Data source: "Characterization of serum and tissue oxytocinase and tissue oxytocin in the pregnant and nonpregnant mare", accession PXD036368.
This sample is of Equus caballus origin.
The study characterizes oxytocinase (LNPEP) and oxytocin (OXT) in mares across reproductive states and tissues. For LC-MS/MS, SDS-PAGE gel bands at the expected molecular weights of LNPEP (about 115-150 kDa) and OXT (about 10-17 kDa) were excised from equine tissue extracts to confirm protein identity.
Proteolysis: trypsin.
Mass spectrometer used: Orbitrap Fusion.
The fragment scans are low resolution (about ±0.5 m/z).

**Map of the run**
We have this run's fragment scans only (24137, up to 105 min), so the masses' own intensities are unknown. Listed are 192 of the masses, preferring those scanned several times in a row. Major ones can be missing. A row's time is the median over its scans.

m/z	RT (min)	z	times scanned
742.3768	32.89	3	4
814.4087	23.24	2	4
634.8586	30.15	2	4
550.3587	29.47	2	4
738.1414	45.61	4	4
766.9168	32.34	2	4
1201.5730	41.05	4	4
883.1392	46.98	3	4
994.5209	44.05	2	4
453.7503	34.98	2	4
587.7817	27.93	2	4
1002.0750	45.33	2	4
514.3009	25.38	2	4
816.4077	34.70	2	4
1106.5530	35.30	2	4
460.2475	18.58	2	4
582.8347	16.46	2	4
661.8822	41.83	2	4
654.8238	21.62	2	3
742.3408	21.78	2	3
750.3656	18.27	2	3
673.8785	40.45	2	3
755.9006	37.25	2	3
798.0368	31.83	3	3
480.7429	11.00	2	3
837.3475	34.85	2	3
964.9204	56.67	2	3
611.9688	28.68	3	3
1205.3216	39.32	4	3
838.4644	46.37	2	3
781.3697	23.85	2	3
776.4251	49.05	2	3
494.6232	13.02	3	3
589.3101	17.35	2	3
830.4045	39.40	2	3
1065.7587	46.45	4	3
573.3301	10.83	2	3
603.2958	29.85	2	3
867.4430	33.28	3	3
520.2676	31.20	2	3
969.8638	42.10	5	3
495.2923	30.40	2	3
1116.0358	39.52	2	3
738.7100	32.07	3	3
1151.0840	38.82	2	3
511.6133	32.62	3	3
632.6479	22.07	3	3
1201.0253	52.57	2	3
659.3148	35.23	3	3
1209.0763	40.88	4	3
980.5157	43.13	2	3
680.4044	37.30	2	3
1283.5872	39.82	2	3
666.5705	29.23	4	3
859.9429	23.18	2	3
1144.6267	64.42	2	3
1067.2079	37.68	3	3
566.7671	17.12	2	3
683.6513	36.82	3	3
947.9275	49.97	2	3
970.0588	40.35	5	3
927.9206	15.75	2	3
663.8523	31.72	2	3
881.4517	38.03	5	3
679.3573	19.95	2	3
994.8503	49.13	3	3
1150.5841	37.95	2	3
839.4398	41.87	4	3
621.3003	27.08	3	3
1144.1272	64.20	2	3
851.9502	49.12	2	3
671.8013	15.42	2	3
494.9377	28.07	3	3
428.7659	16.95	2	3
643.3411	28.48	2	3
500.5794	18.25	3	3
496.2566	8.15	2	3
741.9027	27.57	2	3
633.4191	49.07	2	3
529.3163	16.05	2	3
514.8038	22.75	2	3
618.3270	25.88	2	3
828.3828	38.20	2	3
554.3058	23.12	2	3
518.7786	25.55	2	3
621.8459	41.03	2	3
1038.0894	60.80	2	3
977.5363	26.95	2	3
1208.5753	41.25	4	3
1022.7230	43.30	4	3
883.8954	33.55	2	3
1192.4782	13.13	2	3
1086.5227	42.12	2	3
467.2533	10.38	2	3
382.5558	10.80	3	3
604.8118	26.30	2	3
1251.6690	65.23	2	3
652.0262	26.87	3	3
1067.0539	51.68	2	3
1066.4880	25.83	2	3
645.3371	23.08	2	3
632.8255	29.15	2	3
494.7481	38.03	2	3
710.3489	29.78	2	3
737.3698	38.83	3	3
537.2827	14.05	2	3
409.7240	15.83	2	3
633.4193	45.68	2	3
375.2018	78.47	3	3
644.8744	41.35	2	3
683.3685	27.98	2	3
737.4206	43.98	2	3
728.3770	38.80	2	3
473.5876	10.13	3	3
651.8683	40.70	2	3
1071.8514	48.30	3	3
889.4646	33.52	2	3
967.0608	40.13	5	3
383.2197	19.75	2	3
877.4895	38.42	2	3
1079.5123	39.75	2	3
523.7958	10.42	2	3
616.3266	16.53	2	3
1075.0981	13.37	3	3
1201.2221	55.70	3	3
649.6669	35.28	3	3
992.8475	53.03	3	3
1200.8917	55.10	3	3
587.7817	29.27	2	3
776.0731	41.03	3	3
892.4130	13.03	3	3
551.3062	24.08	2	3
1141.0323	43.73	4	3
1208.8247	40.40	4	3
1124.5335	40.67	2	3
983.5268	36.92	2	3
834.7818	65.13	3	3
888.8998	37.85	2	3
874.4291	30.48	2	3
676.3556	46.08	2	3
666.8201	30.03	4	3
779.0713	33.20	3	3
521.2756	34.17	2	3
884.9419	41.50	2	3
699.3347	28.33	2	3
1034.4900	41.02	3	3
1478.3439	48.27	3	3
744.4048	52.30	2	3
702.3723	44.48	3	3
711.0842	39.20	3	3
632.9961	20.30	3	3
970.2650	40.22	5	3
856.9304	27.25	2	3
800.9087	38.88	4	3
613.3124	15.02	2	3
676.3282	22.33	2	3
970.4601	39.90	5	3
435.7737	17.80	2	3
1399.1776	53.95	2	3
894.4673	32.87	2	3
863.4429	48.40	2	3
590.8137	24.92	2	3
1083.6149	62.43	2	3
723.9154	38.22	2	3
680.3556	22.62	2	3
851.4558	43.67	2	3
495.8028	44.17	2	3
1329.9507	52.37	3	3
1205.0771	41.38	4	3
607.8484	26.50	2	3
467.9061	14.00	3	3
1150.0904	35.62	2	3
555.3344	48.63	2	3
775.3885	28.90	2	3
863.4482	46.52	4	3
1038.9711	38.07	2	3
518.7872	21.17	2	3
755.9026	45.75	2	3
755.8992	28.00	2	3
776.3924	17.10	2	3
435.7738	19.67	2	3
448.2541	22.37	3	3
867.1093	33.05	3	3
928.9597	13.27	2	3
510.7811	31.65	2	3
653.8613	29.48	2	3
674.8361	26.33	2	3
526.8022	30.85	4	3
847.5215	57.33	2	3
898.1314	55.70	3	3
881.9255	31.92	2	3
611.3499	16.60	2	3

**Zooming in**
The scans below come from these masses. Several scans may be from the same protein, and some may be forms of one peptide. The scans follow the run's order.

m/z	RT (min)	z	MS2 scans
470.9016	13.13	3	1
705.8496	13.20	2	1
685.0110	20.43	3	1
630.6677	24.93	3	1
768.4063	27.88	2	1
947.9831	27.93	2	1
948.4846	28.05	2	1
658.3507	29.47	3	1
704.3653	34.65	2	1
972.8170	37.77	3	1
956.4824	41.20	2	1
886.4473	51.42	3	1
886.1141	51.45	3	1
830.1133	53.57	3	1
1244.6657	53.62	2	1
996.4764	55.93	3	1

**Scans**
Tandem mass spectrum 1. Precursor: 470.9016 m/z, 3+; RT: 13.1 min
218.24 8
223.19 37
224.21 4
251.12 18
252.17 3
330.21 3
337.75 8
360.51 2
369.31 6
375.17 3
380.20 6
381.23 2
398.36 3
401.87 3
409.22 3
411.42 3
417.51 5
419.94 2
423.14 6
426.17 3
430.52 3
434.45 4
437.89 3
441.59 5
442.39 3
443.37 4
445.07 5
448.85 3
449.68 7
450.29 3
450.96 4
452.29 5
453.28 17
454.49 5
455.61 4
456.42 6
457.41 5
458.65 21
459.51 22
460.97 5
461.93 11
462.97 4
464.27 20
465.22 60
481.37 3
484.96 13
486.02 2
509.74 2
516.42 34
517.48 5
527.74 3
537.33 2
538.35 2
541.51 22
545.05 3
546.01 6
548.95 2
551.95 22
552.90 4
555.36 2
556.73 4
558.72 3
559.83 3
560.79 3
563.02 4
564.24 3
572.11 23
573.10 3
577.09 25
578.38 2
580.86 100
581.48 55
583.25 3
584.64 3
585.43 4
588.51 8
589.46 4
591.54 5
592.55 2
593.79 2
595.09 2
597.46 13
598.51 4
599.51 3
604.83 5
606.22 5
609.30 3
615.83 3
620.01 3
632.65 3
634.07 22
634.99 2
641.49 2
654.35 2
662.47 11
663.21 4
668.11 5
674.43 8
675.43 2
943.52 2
Best hit: SYETQKPPFDAK (prob. 99%)
From: NADPH--cytochrome P450 reductase (POR, A0A9L0S2P0)
Peak labels: [(580.86, "y10(2+)"), (465.22, "prec-18(3+)"), (223.19, "a2"), (516.42, "y9(2+)"), (572.11, "y10-18(2+)"), (251.12, "b2"), (453.28, "a4"), (597.46, "b10(2+)"), (662.47, "y11(2+)"), (218.24, "y2"), (674.43, "y6"), (380.20, "b3"), (609.30, "b5"), (675.43, "y6 isotope"), (381.23, "b3 isotope")]

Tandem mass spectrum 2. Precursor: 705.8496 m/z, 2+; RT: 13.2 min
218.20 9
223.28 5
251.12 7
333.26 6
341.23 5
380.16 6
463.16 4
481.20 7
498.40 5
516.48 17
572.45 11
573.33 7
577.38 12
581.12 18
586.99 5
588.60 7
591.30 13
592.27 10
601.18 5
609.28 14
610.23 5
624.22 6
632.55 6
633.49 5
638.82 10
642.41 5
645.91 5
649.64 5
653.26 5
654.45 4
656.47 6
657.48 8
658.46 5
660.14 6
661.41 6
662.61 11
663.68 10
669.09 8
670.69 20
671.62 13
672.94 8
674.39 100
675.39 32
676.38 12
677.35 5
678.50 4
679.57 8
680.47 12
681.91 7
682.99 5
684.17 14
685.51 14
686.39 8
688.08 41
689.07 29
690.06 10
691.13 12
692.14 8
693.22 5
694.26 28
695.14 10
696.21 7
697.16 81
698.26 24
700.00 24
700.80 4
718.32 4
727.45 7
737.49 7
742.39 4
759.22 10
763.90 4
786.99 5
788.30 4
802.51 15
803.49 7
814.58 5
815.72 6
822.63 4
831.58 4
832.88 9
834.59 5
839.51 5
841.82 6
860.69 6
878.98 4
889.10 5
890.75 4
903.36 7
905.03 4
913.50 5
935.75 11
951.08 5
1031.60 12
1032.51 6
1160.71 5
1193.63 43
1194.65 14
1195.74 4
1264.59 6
Same neutral mass as scan 1, in a different charge state and at about the same time. Recurring here: scan 1's b2, b3, b5, y2, y6, y9(2+), y10(2+) and y11(2+).
Best hit: SYETQKPPFDAK (prob. 99%)
From: NADPH--cytochrome P450 reductase (POR, A0A9L0S2P0)
Peak labels: [(674.39, "y6"), (697.16, "prec-18(2+)"), (1193.63, "b10"), (675.39, "y6 isotope"), (581.12, "y10(2+)"), (516.48, "y9(2+)"), (802.51, "y7"), (1194.65, "b10 isotope"), (609.28, "b5"), (591.30, "b5-18"), (1031.60, "y9"), (577.38, "y5"), (662.61, "y11(2+)"), (218.20, "y2"), (251.12, "b2"), (737.49, "b6"), (481.20, "b4"), (803.49, "y7 isotope"), (1264.59, "b11"), (656.47, "y6-18"), (380.16, "b3"), (1032.51, "y9 isotope"), (333.26, "y3"), (610.23, "b5 isotope"), (1160.71, "y10"), (834.59, "b7")]

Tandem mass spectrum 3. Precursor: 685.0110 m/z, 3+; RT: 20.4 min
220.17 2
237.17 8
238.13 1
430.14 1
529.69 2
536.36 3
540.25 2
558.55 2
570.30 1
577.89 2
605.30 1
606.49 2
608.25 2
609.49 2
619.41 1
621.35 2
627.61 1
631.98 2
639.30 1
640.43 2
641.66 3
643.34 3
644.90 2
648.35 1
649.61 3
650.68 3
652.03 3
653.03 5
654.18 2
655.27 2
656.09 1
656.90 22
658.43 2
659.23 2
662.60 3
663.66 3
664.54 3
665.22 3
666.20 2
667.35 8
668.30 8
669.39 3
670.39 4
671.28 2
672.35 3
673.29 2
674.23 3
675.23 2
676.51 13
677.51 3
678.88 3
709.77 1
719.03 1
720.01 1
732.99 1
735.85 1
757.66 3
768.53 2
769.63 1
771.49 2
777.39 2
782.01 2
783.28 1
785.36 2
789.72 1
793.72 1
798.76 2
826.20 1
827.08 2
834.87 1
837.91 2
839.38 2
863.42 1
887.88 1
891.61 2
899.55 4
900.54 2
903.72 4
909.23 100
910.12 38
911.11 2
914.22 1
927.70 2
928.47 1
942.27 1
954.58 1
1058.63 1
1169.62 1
Best hit: VHPNSVHIC(cam)AVAVEYETK (prob. 99%)
From: NADPH--cytochrome P450 reductase (POR, A0A9L0S2P0)
Peak labels: [(909.23, "y16(2+)"), (237.17, "b2"), (903.72, "b16(2+)"), (643.34, "b12(2+)"), (757.66, "b14(2+)"), (839.38, "y7")]

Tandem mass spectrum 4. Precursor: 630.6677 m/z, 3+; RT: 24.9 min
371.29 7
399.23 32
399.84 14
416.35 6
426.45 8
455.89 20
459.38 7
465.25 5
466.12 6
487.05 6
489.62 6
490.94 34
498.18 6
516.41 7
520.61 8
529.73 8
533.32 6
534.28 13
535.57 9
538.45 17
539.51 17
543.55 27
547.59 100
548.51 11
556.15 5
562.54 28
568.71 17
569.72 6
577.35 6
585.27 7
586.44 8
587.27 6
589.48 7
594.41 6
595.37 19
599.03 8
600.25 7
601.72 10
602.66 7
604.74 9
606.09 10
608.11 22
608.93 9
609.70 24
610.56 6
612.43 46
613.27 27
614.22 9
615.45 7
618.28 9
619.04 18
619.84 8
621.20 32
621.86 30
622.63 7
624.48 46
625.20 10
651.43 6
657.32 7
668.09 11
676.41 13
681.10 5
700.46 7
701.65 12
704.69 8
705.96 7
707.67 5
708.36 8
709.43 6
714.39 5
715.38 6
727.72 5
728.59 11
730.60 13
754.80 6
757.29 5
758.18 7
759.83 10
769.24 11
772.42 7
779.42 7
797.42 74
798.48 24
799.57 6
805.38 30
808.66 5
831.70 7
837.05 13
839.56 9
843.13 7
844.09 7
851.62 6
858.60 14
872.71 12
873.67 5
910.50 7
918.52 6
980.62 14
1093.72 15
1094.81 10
Best hit: VLSRPNALELPSM(ox)YQR (prob. 99%)
From: Prohibitin (PHB2, F6XXH8)
Peak labels: [(547.59, "b10(2+)"), (797.42, "y6"), (612.43, "y10(2+)"), (490.94, "b9(2+)"), (399.23, "y6(2+)"), (798.48, "y6 isotope"), (455.89, "y7(2+)"), (538.45, "b10-18(2+)"), (1093.72, "b10"), (858.60, "b15(2+)"), (980.62, "b9"), (1094.81, "b10 isotope"), (839.56, "y14(2+)"), (910.50, "y7"), (779.42, "y6-18"), (700.46, "y5"), (851.62, "b8")]

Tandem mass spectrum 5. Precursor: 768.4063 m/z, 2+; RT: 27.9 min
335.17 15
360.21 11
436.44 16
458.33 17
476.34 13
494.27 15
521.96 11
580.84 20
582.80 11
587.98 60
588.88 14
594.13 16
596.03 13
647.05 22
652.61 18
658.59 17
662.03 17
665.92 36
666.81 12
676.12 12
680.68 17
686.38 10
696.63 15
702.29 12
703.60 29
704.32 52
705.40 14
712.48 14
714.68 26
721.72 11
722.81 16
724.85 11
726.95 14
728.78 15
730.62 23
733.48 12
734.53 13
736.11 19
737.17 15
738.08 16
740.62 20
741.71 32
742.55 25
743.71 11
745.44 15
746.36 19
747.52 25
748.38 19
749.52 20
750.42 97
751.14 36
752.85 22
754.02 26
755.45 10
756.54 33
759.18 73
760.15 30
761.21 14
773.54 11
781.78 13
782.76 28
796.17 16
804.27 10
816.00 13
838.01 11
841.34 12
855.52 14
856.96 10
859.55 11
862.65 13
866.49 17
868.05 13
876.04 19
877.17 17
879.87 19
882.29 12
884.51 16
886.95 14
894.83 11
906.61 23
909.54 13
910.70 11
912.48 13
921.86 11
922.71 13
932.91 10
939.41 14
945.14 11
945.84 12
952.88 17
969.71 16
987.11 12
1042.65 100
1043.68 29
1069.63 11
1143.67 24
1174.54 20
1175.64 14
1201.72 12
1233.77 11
Best hit: SGFTTPNQVLGVTSK (prob. 99%)
From: Microsomal triglyceride transfer protein large subunit (MTTP, F6PMI6)
Peak labels: [(1042.65, "y10"), (759.18, "prec-18(2+)"), (703.60, "y7"), (1043.68, "y10 isotope"), (1143.67, "y11"), (494.27, "b5"), (335.17, "y3"), (476.34, "b5-18"), (1201.72, "b12")]

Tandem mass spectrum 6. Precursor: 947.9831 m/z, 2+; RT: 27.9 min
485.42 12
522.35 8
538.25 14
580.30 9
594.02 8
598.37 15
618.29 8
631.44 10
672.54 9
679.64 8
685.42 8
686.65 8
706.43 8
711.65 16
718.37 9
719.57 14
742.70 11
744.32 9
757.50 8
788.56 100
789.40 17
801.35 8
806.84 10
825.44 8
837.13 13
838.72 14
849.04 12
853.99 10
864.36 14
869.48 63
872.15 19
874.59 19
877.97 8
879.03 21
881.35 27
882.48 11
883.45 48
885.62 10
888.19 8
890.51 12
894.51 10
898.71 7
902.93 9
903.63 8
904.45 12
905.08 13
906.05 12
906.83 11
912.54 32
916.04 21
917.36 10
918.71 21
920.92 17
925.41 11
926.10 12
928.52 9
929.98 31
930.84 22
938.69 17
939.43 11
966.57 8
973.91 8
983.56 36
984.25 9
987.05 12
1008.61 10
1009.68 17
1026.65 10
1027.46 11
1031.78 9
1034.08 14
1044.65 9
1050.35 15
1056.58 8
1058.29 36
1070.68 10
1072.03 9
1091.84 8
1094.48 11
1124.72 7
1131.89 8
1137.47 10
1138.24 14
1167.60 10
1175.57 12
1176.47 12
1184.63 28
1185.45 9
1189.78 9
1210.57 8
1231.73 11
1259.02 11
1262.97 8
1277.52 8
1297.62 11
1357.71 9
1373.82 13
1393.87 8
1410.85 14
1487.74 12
Best hit: TAAAAVILNSNPSYM(ox)EVK (prob. 90%)
From: Microsomal triglyceride transfer protein large subunit (MTTP, F6PMI6)
Peak labels: [(869.48, "y7"), (983.56, "y8"), (912.54, "b10"), (1184.63, "y10"), (711.65, "b8"), (598.37, "b7"), (1410.85, "y12"), (1373.82, "b14"), (485.42, "b6"), (1297.62, "y11"), (1070.68, "y9"), (1026.65, "b11"), (1167.60, "y10-17"), (1008.61, "b11-18"), (1185.45, "y10 isotope"), (522.35, "y4"), (966.57, "y8-17"), (1210.57, "b13"), (685.42, "y5"), (1393.87, "y12-17"), (825.44, "b9")]

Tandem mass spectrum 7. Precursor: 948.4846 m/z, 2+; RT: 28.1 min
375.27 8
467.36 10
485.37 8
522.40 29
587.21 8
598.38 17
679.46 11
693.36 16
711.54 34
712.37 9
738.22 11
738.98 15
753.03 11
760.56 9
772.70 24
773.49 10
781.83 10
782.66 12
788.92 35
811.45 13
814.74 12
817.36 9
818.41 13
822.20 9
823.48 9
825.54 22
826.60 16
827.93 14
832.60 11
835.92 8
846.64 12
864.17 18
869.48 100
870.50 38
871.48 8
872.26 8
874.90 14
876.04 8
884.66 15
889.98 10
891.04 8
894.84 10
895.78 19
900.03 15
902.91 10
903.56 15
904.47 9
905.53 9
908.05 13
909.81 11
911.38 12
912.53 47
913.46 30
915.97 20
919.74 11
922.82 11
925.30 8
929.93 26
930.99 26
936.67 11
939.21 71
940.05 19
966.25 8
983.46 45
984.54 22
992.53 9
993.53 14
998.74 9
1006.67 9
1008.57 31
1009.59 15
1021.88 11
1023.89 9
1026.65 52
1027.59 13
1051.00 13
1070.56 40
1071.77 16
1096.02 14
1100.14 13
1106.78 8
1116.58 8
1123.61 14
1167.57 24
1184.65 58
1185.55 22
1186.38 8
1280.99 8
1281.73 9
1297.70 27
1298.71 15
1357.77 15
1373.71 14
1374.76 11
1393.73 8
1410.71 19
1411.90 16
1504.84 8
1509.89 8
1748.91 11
Best hit: TAAAAVILNSNPSYM(ox)EVK as its M+1 isotope (prob. 98%)
From: Microsomal triglyceride transfer protein large subunit (MTTP, F6PMI6)
Peak labels: [(869.48, "y7"), (939.21, "prec-18(2+)"), (1184.65, "y10"), (1026.65, "b11"), (912.53, "b10"), (983.46, "y8"), (1070.56, "y9"), (870.50, "y7 isotope"), (711.54, "b8"), (1008.57, "b11-18"), (913.46, "b10 isotope"), (522.40, "y4"), (1297.70, "y11"), (1167.57, "y10-17"), (825.54, "b9"), (984.54, "y8 isotope"), (1185.55, "y10 isotope"), (1410.71, "y12"), (598.38, "b7"), (1411.90, "y12 isotope"), (1298.71, "y11 isotope"), (1123.61, "b12"), (1373.71, "b14"), (1027.59, "b11 isotope"), (1374.76, "b14 isotope"), (1748.91, "b17"), (467.36, "b6-18"), (712.37, "b8 isotope"), (1393.73, "y12-17"), (1509.89, "y13"), (485.37, "b6"), (375.27, "y3")]

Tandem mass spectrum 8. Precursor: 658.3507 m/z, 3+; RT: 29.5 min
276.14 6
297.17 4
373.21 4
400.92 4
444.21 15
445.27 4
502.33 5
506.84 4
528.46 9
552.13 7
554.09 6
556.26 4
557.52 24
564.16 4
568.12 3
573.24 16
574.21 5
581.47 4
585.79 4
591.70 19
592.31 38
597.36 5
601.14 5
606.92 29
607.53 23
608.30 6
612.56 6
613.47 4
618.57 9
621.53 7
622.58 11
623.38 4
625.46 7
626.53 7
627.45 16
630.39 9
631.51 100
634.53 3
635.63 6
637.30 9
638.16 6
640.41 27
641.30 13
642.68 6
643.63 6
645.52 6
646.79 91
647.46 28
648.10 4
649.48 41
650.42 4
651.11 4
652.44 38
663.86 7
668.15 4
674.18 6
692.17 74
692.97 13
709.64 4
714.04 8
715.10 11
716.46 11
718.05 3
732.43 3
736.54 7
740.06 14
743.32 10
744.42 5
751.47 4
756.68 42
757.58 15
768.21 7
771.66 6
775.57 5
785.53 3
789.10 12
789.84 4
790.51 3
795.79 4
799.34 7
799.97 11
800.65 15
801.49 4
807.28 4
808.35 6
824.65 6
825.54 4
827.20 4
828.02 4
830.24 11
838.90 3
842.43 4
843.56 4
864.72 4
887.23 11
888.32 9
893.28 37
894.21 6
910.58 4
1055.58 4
Best hit: EANM(ox)EGIVTIVGLKPETR (prob. 99%)
From: Neural cell adhesion molecule 1 (NCAM1, F7E1B4)
Peak labels: [(692.17, "y13(2+)"), (756.68, "y14(2+)"), (652.44, "prec-18(3+)"), (606.92, "y11(2+) or b12-18(2+)"), (557.52, "y10(2+)"), (573.24, "b5-18"), (444.21, "b4-18"), (800.65, "y7"), (887.23, "y16(2+)"), (830.24, "y15(2+)"), (743.32, "y6 or b7-18"), (630.39, "y5"), (276.14, "y2"), (502.33, "y4"), (445.27, "b4-18 isotope"), (801.49, "y7 isotope")]

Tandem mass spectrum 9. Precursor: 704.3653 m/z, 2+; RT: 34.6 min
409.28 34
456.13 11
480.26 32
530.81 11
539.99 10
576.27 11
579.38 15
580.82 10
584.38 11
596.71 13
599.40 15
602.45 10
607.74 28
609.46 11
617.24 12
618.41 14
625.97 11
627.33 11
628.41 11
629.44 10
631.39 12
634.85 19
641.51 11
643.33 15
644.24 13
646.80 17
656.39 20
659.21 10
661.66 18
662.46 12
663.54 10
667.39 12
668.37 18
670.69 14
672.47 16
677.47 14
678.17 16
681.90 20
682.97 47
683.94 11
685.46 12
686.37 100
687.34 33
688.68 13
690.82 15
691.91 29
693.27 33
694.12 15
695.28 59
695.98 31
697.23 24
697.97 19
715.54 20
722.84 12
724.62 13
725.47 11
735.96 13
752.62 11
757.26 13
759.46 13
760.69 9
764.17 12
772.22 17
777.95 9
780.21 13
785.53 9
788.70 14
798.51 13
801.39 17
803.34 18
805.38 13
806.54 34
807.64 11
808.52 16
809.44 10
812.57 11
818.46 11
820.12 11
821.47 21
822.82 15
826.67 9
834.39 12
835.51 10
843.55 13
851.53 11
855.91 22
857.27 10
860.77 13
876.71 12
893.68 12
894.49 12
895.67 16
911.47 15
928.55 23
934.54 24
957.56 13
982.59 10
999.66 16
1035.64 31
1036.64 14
Best hit: DGSLTQLNVAFSR (prob. 99%)
From: NADPH--cytochrome P450 reductase (POR, A0A9L0S2P0)
Peak labels: [(695.28, "prec-18(2+)"), (806.54, "y7"), (409.28, "y3"), (693.27, "y6"), (480.26, "y4"), (1035.64, "y9"), (934.54, "y8"), (928.55, "b9"), (999.66, "b10"), (694.12, "y6 isotope"), (911.47, "b9-17"), (579.38, "y5"), (1036.64, "y9 isotope"), (584.38, "b6-18"), (807.64, "y7 isotope"), (982.59, "b10-17")]

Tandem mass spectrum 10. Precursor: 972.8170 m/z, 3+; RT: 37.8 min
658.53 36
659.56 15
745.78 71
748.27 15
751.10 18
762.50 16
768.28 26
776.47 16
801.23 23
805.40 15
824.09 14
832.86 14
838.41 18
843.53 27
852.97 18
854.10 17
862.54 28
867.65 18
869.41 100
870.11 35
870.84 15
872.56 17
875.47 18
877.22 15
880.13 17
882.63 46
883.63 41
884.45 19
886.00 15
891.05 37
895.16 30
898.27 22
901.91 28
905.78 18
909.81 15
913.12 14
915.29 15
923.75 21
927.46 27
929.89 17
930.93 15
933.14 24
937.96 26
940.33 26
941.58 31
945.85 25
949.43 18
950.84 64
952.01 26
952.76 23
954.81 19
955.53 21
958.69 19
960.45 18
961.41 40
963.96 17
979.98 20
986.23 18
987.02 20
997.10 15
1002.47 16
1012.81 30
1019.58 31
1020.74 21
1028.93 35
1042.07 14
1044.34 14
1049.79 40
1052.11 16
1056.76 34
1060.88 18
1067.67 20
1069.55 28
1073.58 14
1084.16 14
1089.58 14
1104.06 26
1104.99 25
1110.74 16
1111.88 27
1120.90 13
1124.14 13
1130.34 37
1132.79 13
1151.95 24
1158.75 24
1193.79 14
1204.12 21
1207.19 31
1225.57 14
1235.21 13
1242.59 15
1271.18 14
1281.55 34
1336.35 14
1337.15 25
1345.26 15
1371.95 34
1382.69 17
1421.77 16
Best hit: QVVSNLQDKYVFITGC(cam)DSGFGNQLAR (prob. 95%)
From: Retinol dehydrogenase 16 (LOC100061740, A0A9L0RZ54)
Peak labels: [(1130.34, "b20(2+)"), (658.53, "y6"), (1056.76, "b19(2+)"), (1371.95, "b25(2+)"), (1281.55, "y12"), (862.54, "y8"), (768.28, "b13(2+)"), (1158.75, "b21(2+) or b10-17"), (1382.69, "y13"), (1421.77, "b12"), (1345.26, "y24(2+)"), (805.40, "y7"), (659.56, "y6 isotope"), (1336.35, "b24(2+) or y24-18(2+)")]

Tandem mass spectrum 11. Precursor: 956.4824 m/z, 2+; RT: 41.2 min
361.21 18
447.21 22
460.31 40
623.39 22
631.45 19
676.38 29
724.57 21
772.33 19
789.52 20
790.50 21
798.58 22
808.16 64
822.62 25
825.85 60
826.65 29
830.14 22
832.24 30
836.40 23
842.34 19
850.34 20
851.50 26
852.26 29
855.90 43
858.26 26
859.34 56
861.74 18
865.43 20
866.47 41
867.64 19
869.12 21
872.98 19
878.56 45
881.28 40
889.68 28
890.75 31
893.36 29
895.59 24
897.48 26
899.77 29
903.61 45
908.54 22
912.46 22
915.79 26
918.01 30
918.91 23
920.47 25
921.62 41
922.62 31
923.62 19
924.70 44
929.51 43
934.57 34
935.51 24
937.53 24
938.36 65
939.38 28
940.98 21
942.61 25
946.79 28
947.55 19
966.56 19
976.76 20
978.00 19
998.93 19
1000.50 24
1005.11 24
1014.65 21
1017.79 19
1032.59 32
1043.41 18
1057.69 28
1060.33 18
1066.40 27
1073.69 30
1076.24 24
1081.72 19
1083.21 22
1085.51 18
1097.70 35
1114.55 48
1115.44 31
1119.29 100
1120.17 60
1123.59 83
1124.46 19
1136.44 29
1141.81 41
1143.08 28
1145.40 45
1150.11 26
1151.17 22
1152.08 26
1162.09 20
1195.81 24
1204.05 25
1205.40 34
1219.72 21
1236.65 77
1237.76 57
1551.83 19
Best hit: VLYSNVLGEENAYVWR (prob. 90%)
From: Solute carrier family 25 member 3 (SLC25A3, F7D0U2)
Peak labels: [(1123.59, "y9"), (1236.65, "y10"), (1237.76, "y10 isotope"), (460.31, "y3"), (676.38, "b6"), (1066.40, "y8"), (920.47, "y7-17"), (937.53, "y7"), (623.39, "y4"), (790.50, "y6-18"), (789.52, "b7"), (1551.83, "b14"), (1124.46, "y9 isotope"), (772.33, "b7-17"), (361.21, "y2")]

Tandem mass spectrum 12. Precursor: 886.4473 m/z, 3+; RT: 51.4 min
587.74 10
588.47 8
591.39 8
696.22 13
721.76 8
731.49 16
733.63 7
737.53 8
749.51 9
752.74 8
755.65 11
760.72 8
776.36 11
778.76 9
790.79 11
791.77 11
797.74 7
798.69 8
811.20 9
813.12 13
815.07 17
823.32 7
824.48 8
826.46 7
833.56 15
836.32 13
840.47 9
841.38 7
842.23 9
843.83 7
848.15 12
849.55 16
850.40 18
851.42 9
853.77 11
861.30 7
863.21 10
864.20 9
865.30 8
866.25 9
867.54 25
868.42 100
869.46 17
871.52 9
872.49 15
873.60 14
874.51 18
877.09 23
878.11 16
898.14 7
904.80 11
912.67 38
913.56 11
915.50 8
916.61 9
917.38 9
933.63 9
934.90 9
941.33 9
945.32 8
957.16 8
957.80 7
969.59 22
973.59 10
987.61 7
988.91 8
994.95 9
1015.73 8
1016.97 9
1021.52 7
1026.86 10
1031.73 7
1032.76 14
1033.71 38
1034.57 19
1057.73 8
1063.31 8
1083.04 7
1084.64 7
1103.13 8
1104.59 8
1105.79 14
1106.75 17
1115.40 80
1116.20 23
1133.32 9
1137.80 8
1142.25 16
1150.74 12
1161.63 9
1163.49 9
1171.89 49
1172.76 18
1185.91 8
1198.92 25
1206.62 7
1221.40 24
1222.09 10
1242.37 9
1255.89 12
Best hit: TNVLYELAQYASEPFEQEQLRK as its M+1 isotope (prob. 98%)
From: NADPH--cytochrome P450 reductase (POR, A0A9L0S2P0)
Peak labels: [(1115.40, "y18(2+)"), (1171.89, "y19(2+)"), (1033.71, "y17(2+)"), (912.67, "y15(2+)"), (1221.40, "y20(2+)"), (877.09, "y14(2+)"), (731.49, "y12(2+)"), (833.56, "b7"), (813.12, "y13(2+)"), (1255.89, "b21(2+)"), (591.39, "b5")]

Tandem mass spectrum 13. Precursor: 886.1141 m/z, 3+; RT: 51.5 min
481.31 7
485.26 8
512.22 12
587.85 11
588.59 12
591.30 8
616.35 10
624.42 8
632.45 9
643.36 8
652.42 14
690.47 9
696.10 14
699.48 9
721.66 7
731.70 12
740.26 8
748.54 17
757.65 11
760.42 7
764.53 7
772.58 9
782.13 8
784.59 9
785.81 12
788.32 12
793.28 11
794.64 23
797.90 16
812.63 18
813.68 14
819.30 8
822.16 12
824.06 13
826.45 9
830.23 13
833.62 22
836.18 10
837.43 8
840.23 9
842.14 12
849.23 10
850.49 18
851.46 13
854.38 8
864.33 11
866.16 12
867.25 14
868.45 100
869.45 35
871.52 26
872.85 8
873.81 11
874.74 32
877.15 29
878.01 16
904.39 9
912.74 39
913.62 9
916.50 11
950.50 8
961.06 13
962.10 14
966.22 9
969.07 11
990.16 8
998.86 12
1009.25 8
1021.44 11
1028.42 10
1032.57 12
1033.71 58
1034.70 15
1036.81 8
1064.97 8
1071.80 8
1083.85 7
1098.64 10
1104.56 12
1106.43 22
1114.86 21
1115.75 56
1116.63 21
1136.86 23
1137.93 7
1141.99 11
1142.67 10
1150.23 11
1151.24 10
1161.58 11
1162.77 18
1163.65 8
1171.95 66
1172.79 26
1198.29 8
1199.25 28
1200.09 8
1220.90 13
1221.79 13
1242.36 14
Best hit: TNVLYELAQYASEPFEQEQLRK (prob. 99%)
From: NADPH--cytochrome P450 reductase (POR, A0A9L0S2P0)
Peak labels: [(1171.95, "y19(2+)"), (1033.71, "y17(2+)"), (912.74, "y15(2+)"), (877.15, "y14(2+)"), (696.10, "y11(2+)"), (1032.57, "b9"), (731.70, "y12(2+)"), (969.07, "y16(2+)"), (904.39, "b8"), (591.30, "b5")]

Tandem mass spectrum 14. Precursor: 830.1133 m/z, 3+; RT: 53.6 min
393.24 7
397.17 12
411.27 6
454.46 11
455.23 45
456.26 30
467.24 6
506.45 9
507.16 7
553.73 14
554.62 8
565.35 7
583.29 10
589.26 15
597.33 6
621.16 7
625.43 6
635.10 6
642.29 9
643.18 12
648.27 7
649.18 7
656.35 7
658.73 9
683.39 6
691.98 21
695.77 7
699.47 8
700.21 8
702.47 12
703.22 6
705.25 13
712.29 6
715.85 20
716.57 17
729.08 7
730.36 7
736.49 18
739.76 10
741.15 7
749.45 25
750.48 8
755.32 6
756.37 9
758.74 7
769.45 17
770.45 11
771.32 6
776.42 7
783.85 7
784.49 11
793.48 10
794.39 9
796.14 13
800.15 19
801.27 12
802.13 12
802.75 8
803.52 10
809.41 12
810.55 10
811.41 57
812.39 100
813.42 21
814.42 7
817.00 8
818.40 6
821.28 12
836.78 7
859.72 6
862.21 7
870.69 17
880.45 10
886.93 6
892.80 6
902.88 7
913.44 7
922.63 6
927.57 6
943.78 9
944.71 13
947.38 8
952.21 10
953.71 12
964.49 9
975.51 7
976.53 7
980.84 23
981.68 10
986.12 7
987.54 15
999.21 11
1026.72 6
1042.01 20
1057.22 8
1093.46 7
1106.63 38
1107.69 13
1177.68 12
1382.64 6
Best hit: ATTPVIM(ox)VGPGTGIAPFIGFIQER (prob. 90%)
From: NADPH--cytochrome P450 reductase (POR, A0A9L0S2P0)
Peak labels: [(811.41, "b8-18"), (1106.63, "y9"), (749.45, "y6"), (691.98, "b15(2+)"), (870.69, "b18(2+)"), (1107.69, "y9 isotope"), (802.13, "y15(2+)"), (1177.68, "y10"), (953.71, "y18(2+)"), (880.45, "y17(2+)"), (583.29, "b6"), (750.48, "y6 isotope"), (565.35, "b6-18"), (656.35, "b14(2+)"), (730.36, "b7"), (1382.64, "b15")]

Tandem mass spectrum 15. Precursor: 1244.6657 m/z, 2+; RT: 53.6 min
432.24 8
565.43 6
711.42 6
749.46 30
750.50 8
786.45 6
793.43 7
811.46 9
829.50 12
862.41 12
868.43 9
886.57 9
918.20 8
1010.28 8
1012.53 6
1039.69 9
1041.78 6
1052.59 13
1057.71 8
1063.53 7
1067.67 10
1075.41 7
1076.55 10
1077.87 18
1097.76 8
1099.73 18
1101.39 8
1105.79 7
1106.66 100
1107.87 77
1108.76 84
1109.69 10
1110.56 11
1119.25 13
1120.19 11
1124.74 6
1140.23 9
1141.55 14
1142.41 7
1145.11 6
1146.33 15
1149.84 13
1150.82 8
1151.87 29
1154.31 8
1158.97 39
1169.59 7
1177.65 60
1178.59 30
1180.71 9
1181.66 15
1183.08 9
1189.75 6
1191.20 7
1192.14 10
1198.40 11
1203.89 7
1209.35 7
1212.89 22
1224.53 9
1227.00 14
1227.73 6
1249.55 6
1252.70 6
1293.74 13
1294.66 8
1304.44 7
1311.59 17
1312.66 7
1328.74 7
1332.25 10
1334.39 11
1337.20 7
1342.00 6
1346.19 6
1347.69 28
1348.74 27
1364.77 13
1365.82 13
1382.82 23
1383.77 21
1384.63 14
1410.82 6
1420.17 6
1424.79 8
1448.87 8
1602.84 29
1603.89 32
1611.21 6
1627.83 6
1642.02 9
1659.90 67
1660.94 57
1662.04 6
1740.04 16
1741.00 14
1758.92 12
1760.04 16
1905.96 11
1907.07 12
The same neutral mass as scan 14, in a different charge state and at about the same time. Recurring here: that scan's b15, y6, y9 and y10.
Best hit: ATTPVIM(ox)VGPGTGIAPFIGFIQER (prob. 99%)
From: NADPH--cytochrome P450 reductase (POR, A0A9L0S2P0)
Peak labels: [(1106.66, "y9"), (1659.90, "y16"), (1177.65, "y10"), (1660.94, "y16 isotope"), (1158.97, "y22(2+)"), (1603.89, "y15 isotope"), (749.46, "y6"), (1178.59, "y10 isotope"), (1602.84, "y15"), (1347.69, "y12"), (1348.74, "y12 isotope"), (1382.82, "b15"), (1383.77, "b15 isotope"), (1311.59, "b14"), (1760.04, "y17 isotope"), (1740.04, "b18"), (1141.55, "b12"), (1741.00, "b18 isotope"), (1364.77, "b15-18"), (1293.74, "b14-18"), (1907.07, "y18 isotope"), (1758.92, "y17"), (862.41, "y7"), (829.50, "b8"), (1905.96, "y18"), (811.46, "b8-18"), (868.43, "b9-18"), (886.57, "b9"), (1180.71, "b13-18"), (750.50, "y6 isotope"), (1010.28, "y19(2+)"), (432.24, "y3"), (1448.87, "y13"), (1294.66, "b14-18 isotope"), (1209.35, "y23(2+)"), (1312.66, "b14 isotope"), (1142.41, "b12 isotope"), (565.43, "b6-18"), (1012.53, "a11")]

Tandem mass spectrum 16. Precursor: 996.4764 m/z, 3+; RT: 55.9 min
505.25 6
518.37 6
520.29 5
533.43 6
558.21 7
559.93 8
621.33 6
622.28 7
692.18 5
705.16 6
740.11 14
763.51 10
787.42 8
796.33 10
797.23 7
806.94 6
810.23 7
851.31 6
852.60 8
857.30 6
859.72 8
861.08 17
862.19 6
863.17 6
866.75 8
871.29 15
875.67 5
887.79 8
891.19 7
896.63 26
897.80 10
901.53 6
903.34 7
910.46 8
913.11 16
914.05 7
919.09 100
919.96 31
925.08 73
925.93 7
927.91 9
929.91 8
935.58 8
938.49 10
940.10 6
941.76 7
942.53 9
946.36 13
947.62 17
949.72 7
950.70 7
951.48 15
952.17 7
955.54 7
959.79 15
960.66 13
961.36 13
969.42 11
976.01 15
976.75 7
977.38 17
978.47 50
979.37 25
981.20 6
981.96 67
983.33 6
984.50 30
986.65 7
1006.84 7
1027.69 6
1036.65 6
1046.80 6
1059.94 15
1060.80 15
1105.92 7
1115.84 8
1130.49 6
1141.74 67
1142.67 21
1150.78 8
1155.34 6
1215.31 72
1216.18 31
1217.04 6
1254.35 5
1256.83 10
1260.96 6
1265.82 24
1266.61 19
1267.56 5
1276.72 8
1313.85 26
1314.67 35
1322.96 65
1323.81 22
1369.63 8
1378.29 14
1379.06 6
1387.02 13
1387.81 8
Best hit: DVQNTFYDIVAELGTM(ox)EHAQAVDYIK as its M+1 isotope (prob. 90%)
From: NADPH--cytochrome P450 reductase (POR, A0A9L0S2P0)
Peak labels: [(925.08, "y24(3+)"), (1215.31, "y21(2+)"), (1141.74, "y20(2+)"), (1322.96, "y23(2+)"), (896.63, "y16(2+)"), (1265.82, "y22(2+)"), (861.08, "y15(2+)"), (1059.94, "y19(2+)"), (740.11, "y13(2+)"), (946.36, "y17(2+)"), (1387.02, "y24(2+)"), (796.33, "y14(2+)"), (558.21, "b5"), (983.33, "b8"), (520.29, "y4-18")]

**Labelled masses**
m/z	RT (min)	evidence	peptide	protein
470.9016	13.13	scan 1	SYETQKPPFDAK	POR
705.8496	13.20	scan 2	SYETQKPPFDAK	POR
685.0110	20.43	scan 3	VHPNSVHIC(cam)AVAVEYETK	POR
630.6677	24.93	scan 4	VLSRPNALELPSM(ox)YQR	PHB2
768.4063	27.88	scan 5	SGFTTPNQVLGVTSK	MTTP
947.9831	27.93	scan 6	TAAAAVILNSNPSYM(ox)EVK	MTTP
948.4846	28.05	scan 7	TAAAAVILNSNPSYM(ox)EVK as its M+1 isotope	MTTP
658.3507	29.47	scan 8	EANM(ox)EGIVTIVGLKPETR	NCAM1
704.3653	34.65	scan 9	DGSLTQLNVAFSR	POR
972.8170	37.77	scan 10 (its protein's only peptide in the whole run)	QVVSNLQDKYVFITGC(cam)DSGFGNQLAR	Retinol dehydrogenase 16 (A0A9L0RZ54) (rests on one peptide)
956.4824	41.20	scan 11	VLYSNVLGEENAYVWR	SLC25A3
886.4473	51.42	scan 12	TNVLYELAQYASEPFEQEQLRK as its M+1 isotope	POR
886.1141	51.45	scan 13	TNVLYELAQYASEPFEQEQLRK	POR
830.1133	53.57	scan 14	ATTPVIM(ox)VGPGTGIAPFIGFIQER	POR
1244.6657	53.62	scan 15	ATTPVIM(ox)VGPGTGIAPFIGFIQER	POR
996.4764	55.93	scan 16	DVQNTFYDIVAELGTM(ox)EHAQAVDYIK as its M+1 isotope	POR

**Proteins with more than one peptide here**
- Scans 1, 2, 3, 9, 12, 13, 14, 15 and 16: 6 peptides of NADPH--cytochrome P450 reductase (POR, A0A9L0S2P0). These scans cover residues 327-338, 442-463, 523-540, 583-606, 644-656 and 698-723 of its 737 residues.
- Scans 5, 6 and 7: 2 peptides of Microsomal triglyceride transfer protein large subunit (MTTP, F6PMI6). These scans cover residues 199-213 and 541-558 of its 894 residues.